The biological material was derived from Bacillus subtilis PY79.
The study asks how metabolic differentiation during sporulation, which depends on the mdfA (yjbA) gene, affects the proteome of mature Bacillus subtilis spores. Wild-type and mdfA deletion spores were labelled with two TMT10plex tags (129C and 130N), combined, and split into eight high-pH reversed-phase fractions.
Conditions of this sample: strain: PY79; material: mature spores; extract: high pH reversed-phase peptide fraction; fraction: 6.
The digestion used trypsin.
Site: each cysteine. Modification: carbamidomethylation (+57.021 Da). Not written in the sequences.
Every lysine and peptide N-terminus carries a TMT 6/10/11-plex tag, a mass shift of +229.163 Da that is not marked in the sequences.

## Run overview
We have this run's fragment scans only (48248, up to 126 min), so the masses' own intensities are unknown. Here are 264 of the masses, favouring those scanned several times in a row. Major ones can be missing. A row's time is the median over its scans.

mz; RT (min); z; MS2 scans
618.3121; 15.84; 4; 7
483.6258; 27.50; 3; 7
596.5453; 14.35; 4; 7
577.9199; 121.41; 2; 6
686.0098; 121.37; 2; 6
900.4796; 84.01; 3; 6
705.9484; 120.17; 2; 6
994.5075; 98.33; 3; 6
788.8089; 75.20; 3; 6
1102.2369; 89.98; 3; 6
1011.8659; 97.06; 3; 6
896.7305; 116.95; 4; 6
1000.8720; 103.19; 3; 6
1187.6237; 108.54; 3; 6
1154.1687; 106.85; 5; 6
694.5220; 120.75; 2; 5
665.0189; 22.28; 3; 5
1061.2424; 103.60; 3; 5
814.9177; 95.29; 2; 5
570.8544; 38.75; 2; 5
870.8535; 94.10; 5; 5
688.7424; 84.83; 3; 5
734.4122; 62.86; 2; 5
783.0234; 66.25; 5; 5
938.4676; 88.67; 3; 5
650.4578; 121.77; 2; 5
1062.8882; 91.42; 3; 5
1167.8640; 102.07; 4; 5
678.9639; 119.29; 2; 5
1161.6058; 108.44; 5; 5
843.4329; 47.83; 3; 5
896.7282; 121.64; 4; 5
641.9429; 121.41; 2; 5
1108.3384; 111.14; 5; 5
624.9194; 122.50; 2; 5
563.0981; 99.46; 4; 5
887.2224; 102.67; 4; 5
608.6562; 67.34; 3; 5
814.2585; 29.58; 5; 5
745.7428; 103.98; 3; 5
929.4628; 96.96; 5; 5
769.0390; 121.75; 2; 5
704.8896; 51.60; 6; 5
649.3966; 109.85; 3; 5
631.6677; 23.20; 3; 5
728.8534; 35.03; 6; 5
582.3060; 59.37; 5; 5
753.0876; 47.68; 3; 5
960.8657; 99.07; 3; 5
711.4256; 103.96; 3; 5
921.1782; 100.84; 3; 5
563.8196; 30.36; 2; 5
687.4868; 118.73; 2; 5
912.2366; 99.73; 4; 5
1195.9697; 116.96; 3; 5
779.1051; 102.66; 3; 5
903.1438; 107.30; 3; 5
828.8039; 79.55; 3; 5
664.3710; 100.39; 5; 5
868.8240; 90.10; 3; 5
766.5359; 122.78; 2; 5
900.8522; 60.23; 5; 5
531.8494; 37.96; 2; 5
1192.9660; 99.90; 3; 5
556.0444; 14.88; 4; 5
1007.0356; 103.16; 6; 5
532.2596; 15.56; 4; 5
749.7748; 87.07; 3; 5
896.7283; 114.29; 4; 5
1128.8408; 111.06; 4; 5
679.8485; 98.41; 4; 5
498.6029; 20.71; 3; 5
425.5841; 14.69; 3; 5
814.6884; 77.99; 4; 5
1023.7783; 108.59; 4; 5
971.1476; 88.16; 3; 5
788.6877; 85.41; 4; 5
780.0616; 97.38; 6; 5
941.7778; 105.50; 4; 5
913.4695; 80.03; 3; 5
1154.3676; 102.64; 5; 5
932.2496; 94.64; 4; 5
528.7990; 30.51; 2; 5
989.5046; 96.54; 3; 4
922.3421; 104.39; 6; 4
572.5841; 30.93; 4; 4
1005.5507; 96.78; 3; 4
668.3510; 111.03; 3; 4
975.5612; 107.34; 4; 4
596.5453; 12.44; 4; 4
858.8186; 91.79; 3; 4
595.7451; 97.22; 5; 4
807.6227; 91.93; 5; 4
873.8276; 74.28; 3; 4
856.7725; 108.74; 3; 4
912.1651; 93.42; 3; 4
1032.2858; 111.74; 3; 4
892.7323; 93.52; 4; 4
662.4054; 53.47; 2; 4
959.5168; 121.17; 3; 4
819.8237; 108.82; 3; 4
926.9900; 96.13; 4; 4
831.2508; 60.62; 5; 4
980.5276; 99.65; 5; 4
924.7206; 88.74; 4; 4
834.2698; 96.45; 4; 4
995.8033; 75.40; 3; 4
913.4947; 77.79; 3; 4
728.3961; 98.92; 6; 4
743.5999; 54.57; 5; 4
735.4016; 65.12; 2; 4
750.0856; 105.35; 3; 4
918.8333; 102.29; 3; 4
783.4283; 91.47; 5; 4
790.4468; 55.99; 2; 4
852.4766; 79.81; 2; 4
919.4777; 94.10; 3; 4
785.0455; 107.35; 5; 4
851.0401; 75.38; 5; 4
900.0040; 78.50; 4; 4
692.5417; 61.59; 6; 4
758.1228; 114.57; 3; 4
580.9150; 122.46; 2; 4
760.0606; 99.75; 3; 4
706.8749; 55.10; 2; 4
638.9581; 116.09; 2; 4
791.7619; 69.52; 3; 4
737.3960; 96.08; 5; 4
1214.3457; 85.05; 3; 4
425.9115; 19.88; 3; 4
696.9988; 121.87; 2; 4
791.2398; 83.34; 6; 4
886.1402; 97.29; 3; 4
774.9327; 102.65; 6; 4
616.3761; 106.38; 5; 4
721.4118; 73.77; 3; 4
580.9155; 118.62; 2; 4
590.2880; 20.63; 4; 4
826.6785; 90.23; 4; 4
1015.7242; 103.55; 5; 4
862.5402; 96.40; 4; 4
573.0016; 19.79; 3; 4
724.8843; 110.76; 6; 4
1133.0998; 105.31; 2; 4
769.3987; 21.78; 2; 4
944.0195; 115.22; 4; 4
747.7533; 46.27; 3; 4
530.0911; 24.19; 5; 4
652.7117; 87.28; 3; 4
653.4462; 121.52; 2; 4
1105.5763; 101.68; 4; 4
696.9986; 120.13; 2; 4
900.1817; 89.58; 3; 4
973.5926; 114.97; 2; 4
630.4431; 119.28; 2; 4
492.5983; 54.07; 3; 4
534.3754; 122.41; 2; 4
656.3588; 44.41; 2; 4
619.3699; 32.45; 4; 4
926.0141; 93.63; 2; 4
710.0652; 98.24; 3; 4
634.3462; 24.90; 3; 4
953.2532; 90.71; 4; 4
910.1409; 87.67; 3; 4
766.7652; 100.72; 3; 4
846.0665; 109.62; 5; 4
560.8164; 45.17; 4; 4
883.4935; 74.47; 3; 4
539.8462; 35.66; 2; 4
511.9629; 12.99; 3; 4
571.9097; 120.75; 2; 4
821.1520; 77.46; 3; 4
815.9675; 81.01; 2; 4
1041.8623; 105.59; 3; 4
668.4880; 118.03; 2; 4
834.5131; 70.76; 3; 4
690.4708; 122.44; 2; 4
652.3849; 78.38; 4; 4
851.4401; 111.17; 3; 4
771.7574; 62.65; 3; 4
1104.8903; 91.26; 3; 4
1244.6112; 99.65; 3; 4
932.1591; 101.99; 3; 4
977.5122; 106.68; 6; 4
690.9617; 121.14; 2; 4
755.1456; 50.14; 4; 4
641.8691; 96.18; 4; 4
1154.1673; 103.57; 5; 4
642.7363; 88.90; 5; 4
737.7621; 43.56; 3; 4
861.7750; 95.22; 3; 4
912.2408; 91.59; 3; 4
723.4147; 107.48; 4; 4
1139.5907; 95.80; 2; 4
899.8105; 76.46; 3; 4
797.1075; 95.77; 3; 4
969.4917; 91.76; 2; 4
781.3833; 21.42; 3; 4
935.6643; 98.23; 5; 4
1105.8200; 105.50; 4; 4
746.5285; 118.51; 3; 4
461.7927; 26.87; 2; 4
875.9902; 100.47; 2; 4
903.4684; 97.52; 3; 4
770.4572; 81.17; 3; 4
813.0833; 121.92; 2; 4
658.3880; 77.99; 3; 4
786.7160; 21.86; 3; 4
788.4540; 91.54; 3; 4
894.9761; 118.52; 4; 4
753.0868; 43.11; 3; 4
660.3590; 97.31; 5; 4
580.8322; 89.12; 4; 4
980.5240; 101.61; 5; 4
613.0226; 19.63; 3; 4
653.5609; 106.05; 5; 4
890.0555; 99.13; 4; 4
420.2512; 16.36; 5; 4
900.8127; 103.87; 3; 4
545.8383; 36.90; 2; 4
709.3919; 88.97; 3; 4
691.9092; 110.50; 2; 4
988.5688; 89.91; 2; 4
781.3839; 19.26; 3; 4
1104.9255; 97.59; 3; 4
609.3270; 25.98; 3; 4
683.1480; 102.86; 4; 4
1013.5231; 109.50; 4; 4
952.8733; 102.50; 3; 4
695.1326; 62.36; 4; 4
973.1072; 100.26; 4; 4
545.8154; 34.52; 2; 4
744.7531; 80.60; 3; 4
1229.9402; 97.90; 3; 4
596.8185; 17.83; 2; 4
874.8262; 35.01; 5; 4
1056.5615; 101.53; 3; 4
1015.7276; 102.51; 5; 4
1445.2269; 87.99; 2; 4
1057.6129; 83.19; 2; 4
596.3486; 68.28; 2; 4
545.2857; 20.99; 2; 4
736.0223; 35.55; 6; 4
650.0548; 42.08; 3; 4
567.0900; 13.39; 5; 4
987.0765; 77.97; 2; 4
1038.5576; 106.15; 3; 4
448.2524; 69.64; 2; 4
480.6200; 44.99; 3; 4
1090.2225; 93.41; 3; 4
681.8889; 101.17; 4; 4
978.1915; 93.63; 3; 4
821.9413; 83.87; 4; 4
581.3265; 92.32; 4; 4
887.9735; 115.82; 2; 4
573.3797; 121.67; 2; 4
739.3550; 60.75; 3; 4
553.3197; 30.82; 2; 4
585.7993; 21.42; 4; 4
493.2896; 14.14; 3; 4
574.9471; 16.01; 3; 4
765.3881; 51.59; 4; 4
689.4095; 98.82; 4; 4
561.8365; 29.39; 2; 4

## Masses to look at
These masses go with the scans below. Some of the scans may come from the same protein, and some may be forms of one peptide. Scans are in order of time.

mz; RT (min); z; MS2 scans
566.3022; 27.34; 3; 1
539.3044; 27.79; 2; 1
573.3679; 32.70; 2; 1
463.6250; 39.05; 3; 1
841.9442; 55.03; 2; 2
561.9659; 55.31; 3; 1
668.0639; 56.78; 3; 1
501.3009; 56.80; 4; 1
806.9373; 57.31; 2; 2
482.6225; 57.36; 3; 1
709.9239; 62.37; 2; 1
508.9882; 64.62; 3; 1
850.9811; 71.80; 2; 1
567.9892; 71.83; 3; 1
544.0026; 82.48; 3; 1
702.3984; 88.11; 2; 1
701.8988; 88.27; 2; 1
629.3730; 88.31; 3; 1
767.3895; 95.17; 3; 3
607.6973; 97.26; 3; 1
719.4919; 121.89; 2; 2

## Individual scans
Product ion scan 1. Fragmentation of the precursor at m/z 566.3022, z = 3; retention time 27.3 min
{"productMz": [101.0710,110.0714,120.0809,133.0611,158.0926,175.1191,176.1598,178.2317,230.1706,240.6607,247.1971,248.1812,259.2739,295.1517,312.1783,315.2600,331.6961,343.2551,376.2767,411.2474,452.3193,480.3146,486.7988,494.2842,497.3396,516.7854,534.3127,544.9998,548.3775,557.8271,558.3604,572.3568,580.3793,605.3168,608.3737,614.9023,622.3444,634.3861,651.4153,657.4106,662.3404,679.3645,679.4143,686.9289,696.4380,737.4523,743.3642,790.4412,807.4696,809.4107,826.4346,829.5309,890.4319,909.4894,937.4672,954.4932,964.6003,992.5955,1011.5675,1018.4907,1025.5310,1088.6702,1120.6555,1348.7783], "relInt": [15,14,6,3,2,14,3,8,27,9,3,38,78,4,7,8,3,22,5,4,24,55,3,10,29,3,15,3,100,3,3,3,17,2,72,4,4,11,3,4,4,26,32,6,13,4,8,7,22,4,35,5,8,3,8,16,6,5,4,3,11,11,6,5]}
Peak identities: 175.12 (y1+ +R) | 312.18 (y2+ +H) | 411.25 (y3+ +V) | 743.36 (y6+ +GQM[Oxidation]) | 890.43 (y7+ +F) | 1018.49 (y8+ +Q) | 343.26 (b1+ +L) | 480.31 (b2+ +H) | 240.66 (b2++) | 608.37 (b3+ +Q) | 679.41 (b4+ +A) | 807.47 (b5+ +Q) | 1011.57 (b7+ +FG) | 158.09 (y1-NH3+) | 295.15 (y2-NH3+) | 494.28 (y4-CH4SO+) | 622.34 (y5-CH4SO+) | 679.36 (y6-CH4SO+) | 826.43 (y7-CH4SO+) | 954.49 (y8-CH4SO+) | 1025.53 (y9-CH4SO+) | 331.70 (b4-NH3++) | 790.44 (b5-NH3+) | 315.26 (a1+) | 452.32 (a2+) | 580.38 (a3+) | 651.42 (a4+) | 101.07 (Q immonium) | 110.07 (H immonium) | 120.08 (F immonium) | 230.17 (whole tag)
Best hit: LHQAQFGQM[Oxidation]VHR (confidence 0.99)

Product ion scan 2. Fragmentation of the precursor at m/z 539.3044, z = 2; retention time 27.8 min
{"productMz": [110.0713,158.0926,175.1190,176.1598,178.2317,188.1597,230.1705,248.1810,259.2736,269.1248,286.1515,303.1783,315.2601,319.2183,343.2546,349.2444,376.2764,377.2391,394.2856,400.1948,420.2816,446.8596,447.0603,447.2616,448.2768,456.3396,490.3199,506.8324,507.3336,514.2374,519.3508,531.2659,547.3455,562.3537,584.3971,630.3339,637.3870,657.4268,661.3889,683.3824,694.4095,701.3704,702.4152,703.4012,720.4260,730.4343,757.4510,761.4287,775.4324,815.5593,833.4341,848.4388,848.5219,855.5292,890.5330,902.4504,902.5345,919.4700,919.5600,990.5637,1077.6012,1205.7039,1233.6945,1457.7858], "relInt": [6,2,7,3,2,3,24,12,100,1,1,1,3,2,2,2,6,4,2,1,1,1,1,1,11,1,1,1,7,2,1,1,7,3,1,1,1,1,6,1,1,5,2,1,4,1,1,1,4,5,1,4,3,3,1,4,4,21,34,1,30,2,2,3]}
Peak identities: 175.12 (y1+ +R) | 303.18 (y2+ +Q) | 531.27 (y4+ +NN) | 630.33 (y5+ +V) | 701.37 (y6+ +A) | 377.24 (b1+ +F) | 448.28 (b2+ +A) | 547.35 (b3+ +V) | 661.39 (b4+ +N) | 775.43 (b5+ +N) | 158.09 (y1-NH3+) | 286.15 (y2-NH3+) | 400.19 (y3-NH3+) | 514.24 (y4-NH3+) | 349.24 (a1+) | 420.28 (a2+) | 519.35 (a3+) | 1077.60 (precursor+) | 230.17 (whole tag)
Best hit: FAVNNQR (confidence 0.99)

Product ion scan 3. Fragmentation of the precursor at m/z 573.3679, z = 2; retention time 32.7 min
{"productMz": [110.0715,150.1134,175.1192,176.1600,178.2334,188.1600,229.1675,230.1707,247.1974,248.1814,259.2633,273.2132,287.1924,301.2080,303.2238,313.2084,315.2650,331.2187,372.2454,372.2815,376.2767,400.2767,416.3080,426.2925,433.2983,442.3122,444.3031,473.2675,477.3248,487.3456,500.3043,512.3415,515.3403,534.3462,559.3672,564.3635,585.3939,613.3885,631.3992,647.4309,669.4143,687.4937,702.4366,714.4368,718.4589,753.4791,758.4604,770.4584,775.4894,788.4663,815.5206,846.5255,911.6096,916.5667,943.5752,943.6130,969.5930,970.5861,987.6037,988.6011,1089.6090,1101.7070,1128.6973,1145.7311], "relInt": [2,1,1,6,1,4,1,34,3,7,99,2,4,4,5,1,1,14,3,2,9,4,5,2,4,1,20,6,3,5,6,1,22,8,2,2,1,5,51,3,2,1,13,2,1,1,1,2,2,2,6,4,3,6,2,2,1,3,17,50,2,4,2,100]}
Peak identities: 376.28 (y1+ +K) | 477.32 (y2+ +T) | 534.35 (y3+ +G) | 631.40 (y4+ +P) | 702.44 (y5+ +A) | 815.52 (y6+ +L) | 331.22 (b1+ +T) | 444.30 (b2+ +L) | 515.34 (b3+ +A) | 669.41 (b5+ +PG) | 770.46 (b6+ +T) | 613.39 (y4-H2O+) | 426.29 (b2-H2O+) | 303.22 (a1+) | 416.31 (a2+) | 487.35 (a3+) | 564.36 (precursor-H2O++) | 1145.73 (precursor+) | 230.17 (whole tag)
Best hit: TLAPGTK (confidence 0.99)

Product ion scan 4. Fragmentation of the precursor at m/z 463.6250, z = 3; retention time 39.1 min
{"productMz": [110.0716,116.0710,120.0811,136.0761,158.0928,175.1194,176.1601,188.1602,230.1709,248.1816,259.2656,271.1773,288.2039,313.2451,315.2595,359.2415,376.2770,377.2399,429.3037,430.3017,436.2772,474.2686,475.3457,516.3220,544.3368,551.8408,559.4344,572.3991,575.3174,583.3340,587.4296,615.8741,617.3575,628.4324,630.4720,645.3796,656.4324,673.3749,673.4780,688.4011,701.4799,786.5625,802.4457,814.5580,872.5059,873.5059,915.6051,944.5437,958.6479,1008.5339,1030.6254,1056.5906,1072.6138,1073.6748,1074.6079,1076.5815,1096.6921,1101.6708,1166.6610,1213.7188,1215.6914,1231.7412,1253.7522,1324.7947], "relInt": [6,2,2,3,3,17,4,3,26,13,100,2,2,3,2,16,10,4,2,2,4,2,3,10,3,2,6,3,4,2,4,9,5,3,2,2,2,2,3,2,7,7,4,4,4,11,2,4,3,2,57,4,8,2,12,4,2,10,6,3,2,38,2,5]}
Peak identities: 175.12 (y1+ +R) | 288.20 (y2+ +I) | 359.24 (y3+ +A) | 474.27 (y4+ +D) | 575.32 (y5+ +T) | 688.40 (y6+ +I) | 802.45 (y7+ +N) | 587.43 (b1+ +K) | 701.48 (b2+ +N) | 814.56 (b3+ +I) | 915.61 (b4+ +T) | 1030.63 (b5+ +D) | 1101.67 (b6+ +A) | 158.09 (y1-NH3+) | 271.18 (y2-NH3+) | 559.43 (a1+) | 673.48 (a2+) | 786.56 (a3+) | 1073.67 (a6+) | 230.17 (whole tag)
Best hit: KNITDAIR (confidence 0.99)

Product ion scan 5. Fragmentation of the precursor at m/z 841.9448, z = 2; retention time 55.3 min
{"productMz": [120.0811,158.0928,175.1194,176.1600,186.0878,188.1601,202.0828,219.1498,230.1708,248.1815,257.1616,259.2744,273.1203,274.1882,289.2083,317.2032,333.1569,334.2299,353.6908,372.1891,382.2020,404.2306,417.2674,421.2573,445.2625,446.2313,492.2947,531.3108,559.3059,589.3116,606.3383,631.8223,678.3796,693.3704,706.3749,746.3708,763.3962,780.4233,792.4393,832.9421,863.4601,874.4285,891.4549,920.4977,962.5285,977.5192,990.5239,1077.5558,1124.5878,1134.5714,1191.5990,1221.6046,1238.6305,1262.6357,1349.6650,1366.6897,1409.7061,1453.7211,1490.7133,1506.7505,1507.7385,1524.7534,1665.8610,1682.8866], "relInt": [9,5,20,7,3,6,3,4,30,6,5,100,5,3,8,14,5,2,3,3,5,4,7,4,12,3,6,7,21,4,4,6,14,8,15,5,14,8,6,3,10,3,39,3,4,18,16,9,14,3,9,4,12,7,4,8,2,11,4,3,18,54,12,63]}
Peak identities: 175.12 (y1+ +R) | 274.19 (y2+ +V) | 421.26 (y3+ +F) | 492.29 (y4+ +A) | 606.34 (y5+ +N) | 693.37 (y6+ +S) | 792.44 (y7+ +V) | 920.50 (y8+ +Q) | 977.52 (y9+ +G) | 1124.59 (y10+ +F) | 1238.63 (y11+ +N) | 1366.69 (y12+ +Q) | 317.20 (b1+ +S) | 445.26 (b2+ +Q) | 559.31 (b3+ +N) | 706.37 (b4+ +F) | 763.40 (b5+ +G) | 891.45 (b6+ +Q) | 990.52 (b7+ +V) | 1077.56 (b8+ +S) | 1191.60 (b9+ +N) | 1262.64 (b10+ +A) | 1409.71 (b11+ +F) | 158.09 (y1-NH3+) | 257.16 (y2-NH3+) | 404.23 (y3-NH3+) | 589.31 (y5-NH3+) | 1221.60 (y11-NH3+) | 1349.67 (y12-NH3+) | 746.37 (b5-NH3+) | 874.43 (b6-NH3+) | 289.21 (a1+) | 417.27 (a2+) | 531.31 (a3+) | 678.38 (a4+) | 863.46 (a6+) | 962.53 (a7+) | 832.94 (precursor-H2O++) | 1682.89 (precursor+) | 186.09 (GQ internal) | 202.08 (SN internal) | 273.12 (SNA internal) | 333.16 (FGQ internal) | 372.19 (GQVS internal) | 120.08 (F immonium) | 230.17 (whole tag)
Best hit: SQNFGQVSNAFVR (confidence 0.99)

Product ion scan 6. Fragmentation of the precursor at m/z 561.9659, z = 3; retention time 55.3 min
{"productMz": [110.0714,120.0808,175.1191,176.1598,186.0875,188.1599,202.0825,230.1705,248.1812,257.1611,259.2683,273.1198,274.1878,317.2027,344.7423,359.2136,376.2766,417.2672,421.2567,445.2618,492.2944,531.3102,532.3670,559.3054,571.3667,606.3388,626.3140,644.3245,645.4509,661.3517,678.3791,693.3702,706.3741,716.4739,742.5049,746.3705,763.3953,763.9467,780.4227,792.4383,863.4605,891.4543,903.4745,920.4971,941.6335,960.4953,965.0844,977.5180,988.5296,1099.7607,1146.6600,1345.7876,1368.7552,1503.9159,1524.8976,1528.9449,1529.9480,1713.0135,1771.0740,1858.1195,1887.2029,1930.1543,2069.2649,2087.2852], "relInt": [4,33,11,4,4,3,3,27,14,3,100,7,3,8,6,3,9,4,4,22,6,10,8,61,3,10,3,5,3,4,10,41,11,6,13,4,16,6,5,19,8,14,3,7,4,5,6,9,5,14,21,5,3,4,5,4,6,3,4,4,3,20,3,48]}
Peak identities: 175.12 (y1+ +R) | 274.19 (y2+ +V) | 421.26 (y3+ +F) | 492.29 (y4+ +A) | 606.34 (y5+ +N) | 693.37 (y6+ +S) | 792.44 (y7+ +V) | 920.50 (y8+ +Q) | 977.52 (y9+ +G) | 317.20 (b1+ +S) | 445.26 (b2+ +Q) | 559.31 (b3+ +N) | 706.37 (b4+ +F) | 763.40 (b5+ +G) | 891.45 (b6+ +Q) | 257.16 (y2-NH3+) | 903.47 (y8-NH3+) | 960.50 (y9-NH3+) | 746.37 (b5-NH3+) | 417.27 (a2+) | 531.31 (a3+) | 678.38 (a4+) | 863.46 (a6+) | 186.09 (GQ internal) | 202.08 (SN internal) | 273.12 (SNA internal) | 120.08 (F immonium) | 230.17 (whole tag)
Best hit: SQNFGQVSNAFVR isolated at M+1 (confidence 0.99)

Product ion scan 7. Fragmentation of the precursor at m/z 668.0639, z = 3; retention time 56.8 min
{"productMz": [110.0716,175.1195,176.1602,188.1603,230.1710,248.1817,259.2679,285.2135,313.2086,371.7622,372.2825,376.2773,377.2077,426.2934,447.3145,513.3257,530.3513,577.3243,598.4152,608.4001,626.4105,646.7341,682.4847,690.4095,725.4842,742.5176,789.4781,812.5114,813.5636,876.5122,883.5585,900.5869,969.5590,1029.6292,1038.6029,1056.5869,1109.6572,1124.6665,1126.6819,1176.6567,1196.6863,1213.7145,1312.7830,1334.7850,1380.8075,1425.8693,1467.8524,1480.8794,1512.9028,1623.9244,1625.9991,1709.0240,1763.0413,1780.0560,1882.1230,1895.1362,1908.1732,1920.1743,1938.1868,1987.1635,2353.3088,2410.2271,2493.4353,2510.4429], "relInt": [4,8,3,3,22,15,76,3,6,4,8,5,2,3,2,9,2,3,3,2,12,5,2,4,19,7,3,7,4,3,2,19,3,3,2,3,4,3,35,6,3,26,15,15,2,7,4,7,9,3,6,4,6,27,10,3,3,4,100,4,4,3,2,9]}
Peak identities: 175.12 (y1+ +R) | 742.52 (y4+ +PIK) | 371.76 (y4++) | 900.59 (y6+ +SA) | 1029.63 (y7+ +E) | 1126.68 (y8+ +P) | 1213.71 (y9+ +S) | 1312.78 (y10+ +V) | 1425.87 (y11+ +I) | 1512.90 (y12+ +S) | 1626.00 (y13+ +I) | 377.21 (b1+ +M[Oxidation]) | 577.32 (b3+ +IS) | 690.41 (b4+ +I) | 789.48 (b5+ +V) | 876.51 (b6+ +S) | 725.48 (y4-NH3+) | 883.56 (y6-NH3+) | 1109.66 (y8-NH3+) | 1196.69 (y9-NH3+) | 426.29 (b2-CH4SO+) | 513.33 (b3-CH4SO+) | 626.41 (b4-CH4SO+) | 812.51 (b6-CH4SO+) | 1038.60 (b8-CH4SO+) | 646.73 (precursor-CH4SO+++) | 230.17 (whole tag)
Best hit: M[Oxidation]ISIVSPESAPIKR (confidence 0.99)

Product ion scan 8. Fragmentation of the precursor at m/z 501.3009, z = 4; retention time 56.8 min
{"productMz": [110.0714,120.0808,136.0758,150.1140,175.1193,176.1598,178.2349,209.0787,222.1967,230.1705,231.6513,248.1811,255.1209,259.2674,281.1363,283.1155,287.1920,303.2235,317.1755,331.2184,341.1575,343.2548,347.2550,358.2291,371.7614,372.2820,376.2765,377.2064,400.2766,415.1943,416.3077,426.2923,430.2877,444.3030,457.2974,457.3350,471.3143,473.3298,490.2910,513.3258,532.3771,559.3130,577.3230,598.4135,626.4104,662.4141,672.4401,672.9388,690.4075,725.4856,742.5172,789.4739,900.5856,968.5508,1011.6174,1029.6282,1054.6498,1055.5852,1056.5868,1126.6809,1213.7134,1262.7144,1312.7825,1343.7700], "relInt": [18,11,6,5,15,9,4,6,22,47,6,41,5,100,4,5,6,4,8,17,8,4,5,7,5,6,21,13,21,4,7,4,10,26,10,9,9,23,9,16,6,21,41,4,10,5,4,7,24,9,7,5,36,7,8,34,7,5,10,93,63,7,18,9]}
Same neutral mass as scan 7, at another charge and at about the same time. Shared peaks include that scan's y1+, y4+, y4++, y6+, y7+, y8+, y9+ and y10+.
Peak identities: 175.12 (y1+ +R) | 532.38 (y2+ +K) | 742.52 (y4+ +PI) | 371.76 (y4++) | 900.59 (y6+ +SA) | 1029.63 (y7+ +E) | 1126.68 (y8+ +P) | 1213.71 (y9+ +S) | 1312.78 (y10+ +V) | 377.21 (b1+ +M[Oxidation]) | 490.29 (b2+ +I) | 577.32 (b3+ +S) | 690.41 (b4+ +I) | 789.47 (b5+ +V) | 725.49 (y4-NH3+) | 1011.62 (y7-H2O+) | 426.29 (b2-CH4SO+) | 513.33 (b3-CH4SO+) | 559.31 (b3-H2O+) | 626.41 (b4-CH4SO+) | 662.41 (a4+) | 230.17 (whole tag)
Best hit: M[Oxidation]ISIVSPESAPIKR (confidence 0.99)

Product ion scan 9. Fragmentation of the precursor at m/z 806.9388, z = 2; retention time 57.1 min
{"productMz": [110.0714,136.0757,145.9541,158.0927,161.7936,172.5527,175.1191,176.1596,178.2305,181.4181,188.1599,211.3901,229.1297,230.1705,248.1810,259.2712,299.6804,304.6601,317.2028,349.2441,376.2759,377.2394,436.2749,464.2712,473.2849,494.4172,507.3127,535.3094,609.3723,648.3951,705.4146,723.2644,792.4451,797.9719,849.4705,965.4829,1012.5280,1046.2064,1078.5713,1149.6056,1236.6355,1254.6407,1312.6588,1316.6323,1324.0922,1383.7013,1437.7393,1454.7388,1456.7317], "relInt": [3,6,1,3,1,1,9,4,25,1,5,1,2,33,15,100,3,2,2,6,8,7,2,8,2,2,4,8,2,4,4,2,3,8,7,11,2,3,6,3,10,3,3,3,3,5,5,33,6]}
Peak identities: 175.12 (y1+ +R) | 473.28 (y5+) | 965.48 (y10+) | 1078.57 (y11+ +I) | 1149.61 (y12+ +A) | 1236.64 (y13+ +S) | 377.24 (b1+ +F) | 464.27 (b2+ +S) | 535.31 (b3+ +A) | 648.40 (b4+ +I) | 705.41 (b5+ +G) | 792.45 (b6+ +S) | 849.47 (b7+ +G) | 1012.53 (b8+ +Y) | 1254.64 (b11+ +QGG) | 158.09 (y1-NH3+) | 229.13 (y2-NH3+) | 349.24 (a1+) | 436.27 (a2+) | 507.31 (a3+) | 136.08 (Y immonium) | 230.17 (whole tag)
Best hit: FSAIGSGYQGGLAR (confidence 0.99)

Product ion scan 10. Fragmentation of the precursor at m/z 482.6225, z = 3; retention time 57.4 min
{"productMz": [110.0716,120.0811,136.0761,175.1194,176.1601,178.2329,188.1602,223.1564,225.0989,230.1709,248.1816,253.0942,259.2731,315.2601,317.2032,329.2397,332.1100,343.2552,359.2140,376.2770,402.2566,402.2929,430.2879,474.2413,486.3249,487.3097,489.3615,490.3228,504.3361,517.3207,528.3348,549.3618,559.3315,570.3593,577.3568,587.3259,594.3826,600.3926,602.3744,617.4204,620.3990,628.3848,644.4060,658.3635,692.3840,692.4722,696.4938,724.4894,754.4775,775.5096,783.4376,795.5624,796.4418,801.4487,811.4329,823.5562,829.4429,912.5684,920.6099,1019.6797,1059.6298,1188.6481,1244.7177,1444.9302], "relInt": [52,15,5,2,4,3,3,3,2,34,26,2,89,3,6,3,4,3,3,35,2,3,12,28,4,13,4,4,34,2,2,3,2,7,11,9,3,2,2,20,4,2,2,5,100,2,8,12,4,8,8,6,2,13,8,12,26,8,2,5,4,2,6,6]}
Peak identities: 376.28 (y1+ +K) | 504.34 (y2+ +Q) | 617.42 (y3+ +L) | 754.48 (y4+ +H) | 317.20 (b1+ +S) | 430.29 (b2+ +L) | 577.36 (b3+ +F) | 692.38 (b4+ +D) | 829.44 (b5+ +H) | 486.32 (y2-H2O+) | 487.31 (y2-NH3+) | 600.39 (y3-NH3+) | 811.43 (b5-H2O+) | 402.29 (a2+) | 549.36 (a3+) | 801.45 (a5+) | 225.10 (DH-CO internal) | 253.09 (DH internal) | 110.07 (H immonium) | 120.08 (F immonium) | 230.17 (whole tag)
Best hit: SLFDHLQK (confidence 0.99)

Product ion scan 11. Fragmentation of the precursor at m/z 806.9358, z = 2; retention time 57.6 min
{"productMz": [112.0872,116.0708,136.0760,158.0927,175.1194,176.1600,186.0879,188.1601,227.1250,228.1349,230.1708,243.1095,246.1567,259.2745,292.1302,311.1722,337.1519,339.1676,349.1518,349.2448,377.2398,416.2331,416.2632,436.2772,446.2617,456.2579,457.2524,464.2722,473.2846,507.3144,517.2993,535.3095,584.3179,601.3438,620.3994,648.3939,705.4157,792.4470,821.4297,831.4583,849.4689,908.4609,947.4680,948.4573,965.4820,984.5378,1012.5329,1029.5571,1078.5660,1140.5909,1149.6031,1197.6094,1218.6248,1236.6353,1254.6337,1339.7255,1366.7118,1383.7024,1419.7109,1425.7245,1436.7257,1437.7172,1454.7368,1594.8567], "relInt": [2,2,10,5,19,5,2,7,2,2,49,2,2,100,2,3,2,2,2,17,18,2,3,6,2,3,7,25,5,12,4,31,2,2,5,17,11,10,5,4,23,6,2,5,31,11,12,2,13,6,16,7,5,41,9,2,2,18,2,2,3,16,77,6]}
The same precursor as scan 9. The peaks in common include that scan's b8+, b11+, y1+, y5+, y10+, y11+, y12+ and y13+.
Peak identities: 175.12 (y1+ +R) | 246.16 (y2+ +A) | 416.26 (y4+ +GL) | 473.28 (y5+ +G) | 601.34 (y6+ +Q) | 821.43 (y8+ +GY) | 908.46 (y9+ +S) | 965.48 (y10+ +G) | 1078.57 (y11+ +I) | 1149.60 (y12+ +A) | 1236.64 (y13+ +S) | 377.24 (b1+ +F) | 464.27 (b2+ +S) | 535.31 (b3+ +A) | 648.39 (b4+ +I) | 705.42 (b5+ +G) | 792.45 (b6+ +S) | 849.47 (b7+ +G) | 1012.53 (b8+ +Y) | 1140.59 (b9+ +Q) | 1197.61 (b10+ +G) | 1254.63 (b11+ +G) | 158.09 (y1-NH3+) | 456.26 (y5-NH3+) | 584.32 (y6-NH3+) | 947.47 (y10-H2O+) | 948.46 (y10-NH3+) | 1218.62 (y13-H2O+) | 446.26 (b2-H2O+) | 517.30 (b3-H2O+) | 831.46 (b7-H2O+) | 349.24 (a1+) | 436.28 (a2+) | 507.31 (a3+) | 620.40 (a4+) | 984.54 (a8+) | 186.09 (QG internal) | 228.13 (GGL internal) | 243.11 (QGG internal) | 292.13 (YQ internal) | 349.15 (GYQ internal) | 112.09 (R-NH3 immonium) | 136.08 (Y immonium) | 230.17 (whole tag)
Best hit: FSAIGSGYQGGLAR (confidence 0.99)

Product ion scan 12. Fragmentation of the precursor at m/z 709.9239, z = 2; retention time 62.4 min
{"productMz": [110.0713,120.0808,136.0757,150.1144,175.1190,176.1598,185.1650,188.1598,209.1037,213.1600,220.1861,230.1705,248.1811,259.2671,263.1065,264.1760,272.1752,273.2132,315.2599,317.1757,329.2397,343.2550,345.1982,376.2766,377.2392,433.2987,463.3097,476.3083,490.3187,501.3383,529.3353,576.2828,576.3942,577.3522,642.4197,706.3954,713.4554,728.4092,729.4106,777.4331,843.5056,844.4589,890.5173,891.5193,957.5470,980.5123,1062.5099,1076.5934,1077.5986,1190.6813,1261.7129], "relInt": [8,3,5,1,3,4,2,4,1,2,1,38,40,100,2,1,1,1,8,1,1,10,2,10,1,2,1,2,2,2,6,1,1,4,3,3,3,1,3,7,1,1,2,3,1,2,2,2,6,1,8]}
Peak identities: 376.28 (y1+ +K) | 433.30 (y2+ +G) | 490.32 (y3+ +G) | 577.35 (y4+ +S) | 706.40 (y5+ +E) | 777.43 (y6+ +A) | 890.52 (y7+ +I) | 1076.59 (y8+ +W) | 343.26 (b1+ +I) | 529.34 (b2+ +W) | 642.42 (b3+ +I) | 713.46 (b4+ +A) | 315.26 (a1+) | 501.34 (a2+) | 230.17 (whole tag)
Best hit: IWIAESGGK (confidence 0.99)

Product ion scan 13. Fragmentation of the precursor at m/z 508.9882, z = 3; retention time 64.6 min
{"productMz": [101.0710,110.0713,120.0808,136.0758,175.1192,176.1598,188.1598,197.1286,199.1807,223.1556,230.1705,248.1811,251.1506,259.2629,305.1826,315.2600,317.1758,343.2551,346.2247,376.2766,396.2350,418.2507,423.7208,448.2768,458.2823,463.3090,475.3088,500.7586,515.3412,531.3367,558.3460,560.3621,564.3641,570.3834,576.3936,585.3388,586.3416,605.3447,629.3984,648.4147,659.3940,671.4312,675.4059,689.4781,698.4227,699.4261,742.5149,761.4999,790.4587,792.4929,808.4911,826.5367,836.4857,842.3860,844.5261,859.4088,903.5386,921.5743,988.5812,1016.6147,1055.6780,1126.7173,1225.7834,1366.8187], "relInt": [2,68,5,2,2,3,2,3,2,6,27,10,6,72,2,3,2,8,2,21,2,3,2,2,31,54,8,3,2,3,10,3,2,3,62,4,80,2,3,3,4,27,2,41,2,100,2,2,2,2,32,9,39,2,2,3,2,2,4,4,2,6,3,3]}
Peak identities: 376.28 (y1+ +K) | 463.31 (y2+ +S) | 576.39 (y3+ +I) | 689.48 (y4+ +L) | 826.54 (y5+ +H) | 343.26 (b1+ +I) | 458.28 (b2+ +D) | 586.34 (b3+ +Q) | 699.43 (b4+ +L) | 836.49 (b5+ +H) | 223.16 (y2-H2O++) | 315.26 (a1+) | 558.35 (a3+) | 671.43 (a4+) | 808.49 (a5+) | 251.15 (LH internal) | 101.07 (Q immonium) | 110.07 (H immonium) | 230.17 (whole tag)
Best hit: IDQLHLISK (confidence 0.99)

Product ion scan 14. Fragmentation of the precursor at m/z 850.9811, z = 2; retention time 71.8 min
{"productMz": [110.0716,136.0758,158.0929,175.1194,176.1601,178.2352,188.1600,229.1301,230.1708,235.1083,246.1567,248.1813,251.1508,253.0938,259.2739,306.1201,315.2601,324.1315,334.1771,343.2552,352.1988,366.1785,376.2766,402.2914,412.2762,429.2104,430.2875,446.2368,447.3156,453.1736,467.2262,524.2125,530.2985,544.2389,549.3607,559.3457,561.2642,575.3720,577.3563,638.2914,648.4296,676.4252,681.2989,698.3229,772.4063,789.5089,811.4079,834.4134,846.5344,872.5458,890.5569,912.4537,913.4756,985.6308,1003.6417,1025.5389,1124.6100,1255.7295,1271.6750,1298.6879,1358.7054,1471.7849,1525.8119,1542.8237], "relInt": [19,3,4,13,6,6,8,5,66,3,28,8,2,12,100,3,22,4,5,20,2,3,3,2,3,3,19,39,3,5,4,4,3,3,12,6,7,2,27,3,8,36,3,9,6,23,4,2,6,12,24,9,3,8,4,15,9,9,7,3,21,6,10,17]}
Peak identities: 175.12 (y1+ +R) | 246.16 (y2+ +A) | 446.24 (y4+ +AE) | 561.26 (y5+ +D) | 698.32 (y6+ +H) | 811.41 (y7+ +I) | 912.45 (y8+ +T) | 1025.54 (y9+ +I) | 1124.61 (y10+ +V) | 1271.68 (y11+ +F) | 1358.71 (y12+ +S) | 343.26 (b1+ +I) | 430.29 (b2+ +S) | 577.36 (b3+ +F) | 676.43 (b4+ +V) | 789.51 (b5+ +I) | 890.56 (b6+ +T) | 1003.64 (b7+ +I) | 1255.73 (b9+ +HD) | 158.09 (y1-NH3+) | 229.13 (y2-NH3+) | 429.21 (y4-NH3+) | 544.24 (y5-NH3+) | 681.30 (y6-NH3+) | 412.28 (b2-H2O+) | 559.35 (b3-H2O+) | 872.55 (b6-H2O+) | 985.63 (b7-H2O+) | 315.26 (a1+) | 402.29 (a2+) | 549.36 (a3+) | 648.43 (a4+) | 235.11 (SF internal) | 251.15 (IH internal) | 253.09 (HD internal) | 324.13 (HDA internal) | 334.18 (SFV internal) | 352.20 (TIH internal) | 366.18 (IHD internal) | 453.17 (HDAE internal) | 467.23 (TIHD internal) | 110.07 (H immonium) | 230.17 (whole tag)
Best hit: ISFVITIHDAEAR (confidence 0.99)

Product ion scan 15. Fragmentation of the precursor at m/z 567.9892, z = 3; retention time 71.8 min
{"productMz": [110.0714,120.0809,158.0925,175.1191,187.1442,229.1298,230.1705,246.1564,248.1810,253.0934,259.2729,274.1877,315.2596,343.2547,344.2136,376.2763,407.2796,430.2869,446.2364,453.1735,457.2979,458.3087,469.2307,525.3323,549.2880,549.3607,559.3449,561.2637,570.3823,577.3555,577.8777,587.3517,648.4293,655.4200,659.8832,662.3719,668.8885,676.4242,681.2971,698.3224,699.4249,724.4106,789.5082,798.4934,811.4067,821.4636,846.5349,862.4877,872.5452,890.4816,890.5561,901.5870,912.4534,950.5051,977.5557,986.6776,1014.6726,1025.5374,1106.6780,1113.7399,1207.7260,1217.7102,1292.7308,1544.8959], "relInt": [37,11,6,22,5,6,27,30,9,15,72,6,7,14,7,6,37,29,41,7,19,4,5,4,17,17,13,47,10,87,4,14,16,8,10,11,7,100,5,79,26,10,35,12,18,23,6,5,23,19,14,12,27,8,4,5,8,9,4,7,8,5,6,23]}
Peak identities: 175.12 (y1+ +R) | 246.16 (y2+ +A) | 446.24 (y4+ +AE) | 561.26 (y5+ +D) | 698.32 (y6+ +H) | 811.41 (y7+ +I) | 912.45 (y8+ +T) | 1025.54 (y9+ +I) | 343.25 (b1+ +I) | 430.29 (b2+ +S) | 577.36 (b3+ +F) | 676.42 (b4+ +V) | 789.51 (b5+ +I) | 890.56 (b6+ +T) | 158.09 (y1-NH3+) | 229.13 (y2-NH3+) | 681.30 (y6-NH3+) | 559.34 (b3-H2O+) | 872.55 (b6-H2O+) | 315.26 (a1+) | 549.36 (a3+) | 648.43 (a4+) | 253.09 (HD internal) | 453.17 (HDAE internal) | 110.07 (H immonium) | 120.08 (F immonium) | 230.17 (whole tag)
Best hit: ISFVITIHDAEAR isolated at M+1 (confidence 0.99)

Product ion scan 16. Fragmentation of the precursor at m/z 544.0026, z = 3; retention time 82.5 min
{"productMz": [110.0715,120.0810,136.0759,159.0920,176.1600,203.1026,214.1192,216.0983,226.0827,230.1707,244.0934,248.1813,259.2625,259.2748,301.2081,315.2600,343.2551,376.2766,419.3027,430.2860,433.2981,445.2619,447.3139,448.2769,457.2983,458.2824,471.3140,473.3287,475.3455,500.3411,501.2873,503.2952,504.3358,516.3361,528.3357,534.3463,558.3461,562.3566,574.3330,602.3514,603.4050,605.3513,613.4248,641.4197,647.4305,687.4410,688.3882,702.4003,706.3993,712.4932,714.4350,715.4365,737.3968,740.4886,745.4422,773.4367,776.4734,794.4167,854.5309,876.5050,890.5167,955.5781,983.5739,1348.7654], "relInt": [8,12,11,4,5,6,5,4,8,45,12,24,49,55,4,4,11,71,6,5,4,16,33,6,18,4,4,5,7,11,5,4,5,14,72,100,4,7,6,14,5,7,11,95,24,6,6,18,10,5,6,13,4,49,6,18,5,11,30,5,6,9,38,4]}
Peak identities: 376.28 (y1+ +K) | 447.31 (y2+ +A) | 534.35 (y3+ +S) | 647.43 (y4+ +I) | 776.47 (y5+ +E) | 890.52 (y6+ +N) | 343.26 (b1+ +L) | 457.30 (b2+ +N) | 528.34 (b3+ +A) | 641.42 (b4+ +L) | 740.49 (b5+ +V) | 854.53 (b6+ +N) | 983.57 (b7+ +E) | 430.29 (y2-NH3+) | 516.34 (y3-H2O+) | 315.26 (a1+) | 500.34 (a3+) | 613.42 (a4+) | 712.49 (a5+) | 955.58 (a7+) | 214.12 (VN internal) | 216.10 (NE-CO internal) | 226.08 (NE-H2O internal) | 244.09 (NE internal) | 230.17 (whole tag)
Best hit: LNALVNEISAK (confidence 0.99)

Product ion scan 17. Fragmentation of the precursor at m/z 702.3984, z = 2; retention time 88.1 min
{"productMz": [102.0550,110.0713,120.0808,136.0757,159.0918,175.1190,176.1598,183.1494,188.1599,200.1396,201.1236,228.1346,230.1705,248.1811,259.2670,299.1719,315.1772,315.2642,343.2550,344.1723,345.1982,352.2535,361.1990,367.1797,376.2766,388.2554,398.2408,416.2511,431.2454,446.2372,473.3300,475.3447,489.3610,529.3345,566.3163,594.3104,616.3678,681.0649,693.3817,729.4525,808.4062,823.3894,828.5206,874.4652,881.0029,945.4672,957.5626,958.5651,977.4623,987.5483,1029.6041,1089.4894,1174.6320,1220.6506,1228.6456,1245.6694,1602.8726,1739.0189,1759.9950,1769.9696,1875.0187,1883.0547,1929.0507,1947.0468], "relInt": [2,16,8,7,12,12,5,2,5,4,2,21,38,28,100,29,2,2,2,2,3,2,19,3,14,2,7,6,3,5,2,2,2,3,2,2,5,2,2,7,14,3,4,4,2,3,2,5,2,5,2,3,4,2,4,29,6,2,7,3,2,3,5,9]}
Peak identities: 175.12 (y1+ +R) | 446.24 (y4+ +AAE) | 874.47 (y8+) | 987.55 (y9+ +L) | 416.25 (b1+ +W) | 529.33 (b2+ +L) | 616.37 (b3+ +S) | 729.45 (b4+ +L) | 828.52 (b5+ +V) | 957.56 (b6+ +E) | 388.26 (a1+) | 693.38 (precursor-NH3++) | 102.06 (E immonium) | 159.09 (W immonium) | 230.17 (whole tag) | 958.57 (b6+ isotope)
Best hit: WLSLVEAAER isolated at M+1 (confidence 0.90)

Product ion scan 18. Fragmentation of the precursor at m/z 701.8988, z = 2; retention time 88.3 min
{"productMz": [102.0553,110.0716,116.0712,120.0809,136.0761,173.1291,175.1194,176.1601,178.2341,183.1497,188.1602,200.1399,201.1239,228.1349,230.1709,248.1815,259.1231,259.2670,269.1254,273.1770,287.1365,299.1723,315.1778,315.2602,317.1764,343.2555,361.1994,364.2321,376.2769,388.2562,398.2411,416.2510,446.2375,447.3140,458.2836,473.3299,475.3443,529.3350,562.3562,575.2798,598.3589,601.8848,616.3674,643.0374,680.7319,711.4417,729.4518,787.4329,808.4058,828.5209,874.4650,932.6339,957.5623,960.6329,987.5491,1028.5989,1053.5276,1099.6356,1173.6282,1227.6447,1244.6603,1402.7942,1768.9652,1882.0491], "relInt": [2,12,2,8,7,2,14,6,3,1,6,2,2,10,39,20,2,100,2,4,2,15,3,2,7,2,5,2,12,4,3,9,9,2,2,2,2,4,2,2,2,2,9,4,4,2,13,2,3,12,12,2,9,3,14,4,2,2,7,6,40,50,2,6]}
Peak identities: 175.12 (y1+ +R) | 446.24 (y4+ +AAE) | 575.28 (y5+ +E) | 787.43 (y7+ +LV) | 874.47 (y8+ +S) | 987.55 (y9+ +L) | 416.25 (b1+ +W) | 529.34 (b2+ +L) | 616.37 (b3+ +S) | 729.45 (b4+ +L) | 828.52 (b5+ +V) | 957.56 (b6+ +E) | 1028.60 (b7+ +A) | 1099.64 (b8+ +A) | 287.14 (y2-NH3+) | 598.36 (b3-H2O+) | 711.44 (b4-H2O+) | 388.26 (a1+) | 1402.79 (precursor+) | 102.06 (E immonium) | 230.17 (whole tag)
Best hit: WLSLVEAAER (confidence 0.99)

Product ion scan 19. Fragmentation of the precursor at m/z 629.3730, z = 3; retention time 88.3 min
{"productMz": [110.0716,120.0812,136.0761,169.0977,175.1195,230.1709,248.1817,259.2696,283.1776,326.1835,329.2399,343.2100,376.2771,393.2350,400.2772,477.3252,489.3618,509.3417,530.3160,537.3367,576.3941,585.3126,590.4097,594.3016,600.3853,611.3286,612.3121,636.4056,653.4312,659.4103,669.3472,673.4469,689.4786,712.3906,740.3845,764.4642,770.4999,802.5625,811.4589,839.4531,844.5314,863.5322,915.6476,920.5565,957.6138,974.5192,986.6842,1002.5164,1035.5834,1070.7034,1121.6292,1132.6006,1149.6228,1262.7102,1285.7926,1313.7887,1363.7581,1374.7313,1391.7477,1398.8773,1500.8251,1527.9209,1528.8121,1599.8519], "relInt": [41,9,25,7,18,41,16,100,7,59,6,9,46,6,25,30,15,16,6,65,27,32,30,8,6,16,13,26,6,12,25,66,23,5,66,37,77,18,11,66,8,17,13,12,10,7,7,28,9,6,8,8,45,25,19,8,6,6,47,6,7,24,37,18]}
Peak identities: 376.28 (y1+ +K) | 489.36 (y2+ +L) | 576.39 (y3+ +S) | 673.45 (y4+ +P) | 770.50 (y5+ +P) | 393.24 (b1+ +Y) | 669.35 (b3+ +FE) | 740.38 (b4+ +A) | 839.45 (b5+ +V) | 1002.52 (b6+ +Y) | 712.39 (a4+) | 811.46 (a5+) | 974.52 (a6+) | 120.08 (F immonium) | 136.08 (Y immonium) | 230.17 (whole tag)
Best hit: YFEAVYIPPSLK isolated at M+1 (confidence 0.90)

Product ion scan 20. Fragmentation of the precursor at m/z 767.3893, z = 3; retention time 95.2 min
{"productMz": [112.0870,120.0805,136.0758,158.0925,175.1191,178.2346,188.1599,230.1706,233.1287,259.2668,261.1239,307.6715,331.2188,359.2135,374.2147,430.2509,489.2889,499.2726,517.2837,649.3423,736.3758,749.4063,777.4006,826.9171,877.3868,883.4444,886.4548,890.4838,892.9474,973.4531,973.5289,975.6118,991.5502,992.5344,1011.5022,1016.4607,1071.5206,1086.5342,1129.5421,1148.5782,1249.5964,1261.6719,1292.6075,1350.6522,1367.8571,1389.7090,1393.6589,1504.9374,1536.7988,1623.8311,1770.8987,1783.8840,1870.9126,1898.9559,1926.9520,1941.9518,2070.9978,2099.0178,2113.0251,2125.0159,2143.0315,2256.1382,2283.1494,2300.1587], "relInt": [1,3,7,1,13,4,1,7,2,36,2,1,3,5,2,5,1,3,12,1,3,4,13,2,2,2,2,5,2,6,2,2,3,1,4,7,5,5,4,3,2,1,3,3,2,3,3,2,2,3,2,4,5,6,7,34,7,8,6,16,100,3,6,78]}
Peak identities: none
Best hit: not identified

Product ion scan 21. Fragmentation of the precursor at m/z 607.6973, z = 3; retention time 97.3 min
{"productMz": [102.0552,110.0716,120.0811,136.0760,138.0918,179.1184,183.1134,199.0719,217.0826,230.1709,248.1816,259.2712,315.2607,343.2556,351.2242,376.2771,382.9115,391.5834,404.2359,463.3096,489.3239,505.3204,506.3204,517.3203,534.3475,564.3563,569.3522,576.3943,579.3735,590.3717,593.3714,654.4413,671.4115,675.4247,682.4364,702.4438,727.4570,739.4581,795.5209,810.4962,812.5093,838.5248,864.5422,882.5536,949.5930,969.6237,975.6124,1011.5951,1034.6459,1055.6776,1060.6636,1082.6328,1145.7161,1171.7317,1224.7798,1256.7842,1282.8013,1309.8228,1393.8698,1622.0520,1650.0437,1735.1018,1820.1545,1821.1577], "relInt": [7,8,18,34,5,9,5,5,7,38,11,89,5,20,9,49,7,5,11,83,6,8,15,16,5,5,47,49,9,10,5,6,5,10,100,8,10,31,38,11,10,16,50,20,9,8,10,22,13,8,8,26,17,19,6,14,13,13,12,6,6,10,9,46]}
Peak identities: 376.28 (y1+ +K) | 463.31 (y2+ +S) | 576.39 (y3+ +L) | 739.46 (y4+ +Y) | 810.50 (y5+ +A) | 343.26 (b1+ +L) | 569.35 (b3+ +PE) | 682.44 (b4+ +L) | 795.52 (b5+ +L) | 882.55 (b6+ +S) | 1011.60 (b7+ +E) | 1082.63 (b8+ +A) | 864.54 (b6-H2O+) | 315.26 (a1+) | 654.44 (a4+) | 199.07 (SE-H2O internal) | 217.08 (SE internal) | 102.06 (E immonium) | 136.08 (Y immonium) | 230.17 (whole tag)
Best hit: LPELLSEAYLSK (confidence 0.99)

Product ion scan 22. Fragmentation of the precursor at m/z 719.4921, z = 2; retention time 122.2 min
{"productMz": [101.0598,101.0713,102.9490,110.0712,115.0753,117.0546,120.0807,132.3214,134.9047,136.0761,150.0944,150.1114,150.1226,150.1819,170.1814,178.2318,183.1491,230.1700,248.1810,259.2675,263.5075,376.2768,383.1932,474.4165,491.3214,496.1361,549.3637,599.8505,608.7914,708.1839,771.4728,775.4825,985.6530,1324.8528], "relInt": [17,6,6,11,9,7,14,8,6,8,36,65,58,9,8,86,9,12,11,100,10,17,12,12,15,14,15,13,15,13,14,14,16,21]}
Peak identities: none
Best hit: none found

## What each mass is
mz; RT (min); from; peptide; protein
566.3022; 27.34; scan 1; LHQAQFGQM[Oxidation]VHR; ywjA
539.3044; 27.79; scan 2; FAVNNQR; ywjA
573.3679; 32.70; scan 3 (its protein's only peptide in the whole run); TLAPGTK; yocR (rests on one peptide)
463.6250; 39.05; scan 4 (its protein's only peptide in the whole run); KNITDAIR; ansA (rests on one peptide)
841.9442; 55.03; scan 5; SQNFGQVSNAFVR; yceD (or a close relative)
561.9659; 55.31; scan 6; SQNFGQVSNAFVR isolated at M+1; yceD (or a close relative)
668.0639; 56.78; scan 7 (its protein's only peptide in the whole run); M[Oxidation]ISIVSPESAPIKR; remA (rests on one peptide)
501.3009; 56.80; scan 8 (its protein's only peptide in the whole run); M[Oxidation]ISIVSPESAPIKR; remA (rests on one peptide)
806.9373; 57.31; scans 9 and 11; FSAIGSGYQGGLAR; yceD
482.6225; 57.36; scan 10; SLFDHLQK; ywjA
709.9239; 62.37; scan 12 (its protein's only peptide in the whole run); IWIAESGGK; ybfA (rests on one peptide)
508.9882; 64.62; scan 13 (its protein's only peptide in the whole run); IDQLHLISK; ycdG (rests on one peptide)
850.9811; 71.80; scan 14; ISFVITIHDAEAR; yceD
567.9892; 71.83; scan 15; ISFVITIHDAEAR isolated at M+1; yceD
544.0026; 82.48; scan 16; LNALVNEISAK; miaB
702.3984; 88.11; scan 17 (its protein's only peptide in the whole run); WLSLVEAAER isolated at M+1; ytlQ (rests on one peptide)
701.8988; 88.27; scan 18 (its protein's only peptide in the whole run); WLSLVEAAER; ytlQ (rests on one peptide)
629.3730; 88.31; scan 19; YFEAVYIPPSLK isolated at M+1; miaB
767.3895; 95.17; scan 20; no label; -
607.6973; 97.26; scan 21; LPELLSEAYLSK; miaB
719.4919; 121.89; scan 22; no label; -

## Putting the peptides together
- Scans 1, 2 and 10: 3 peptides of Uncharacterized ABC transporter ATP-binding protein YwjA (ywjA, P45861). These scans cover residues 92-99, 219-225 and 564-575 of its 575 residues.
- Scans 5, 6, 9, 11, 14 and 15: 3 peptides of General stress protein 16U (yceD, P80875). These scans cover residues 106-131 and 170-183 of its 193 residues. 1 of the peptides could also come from a close relative.
- Scans 16, 19 and 21: 3 peptides of tRNA-2-methylthio-N(6)-dimethylallyladenosine synthase (miaB, O31778). These scans cover residues 26-37, 175-186 and 427-437 of its 509 residues.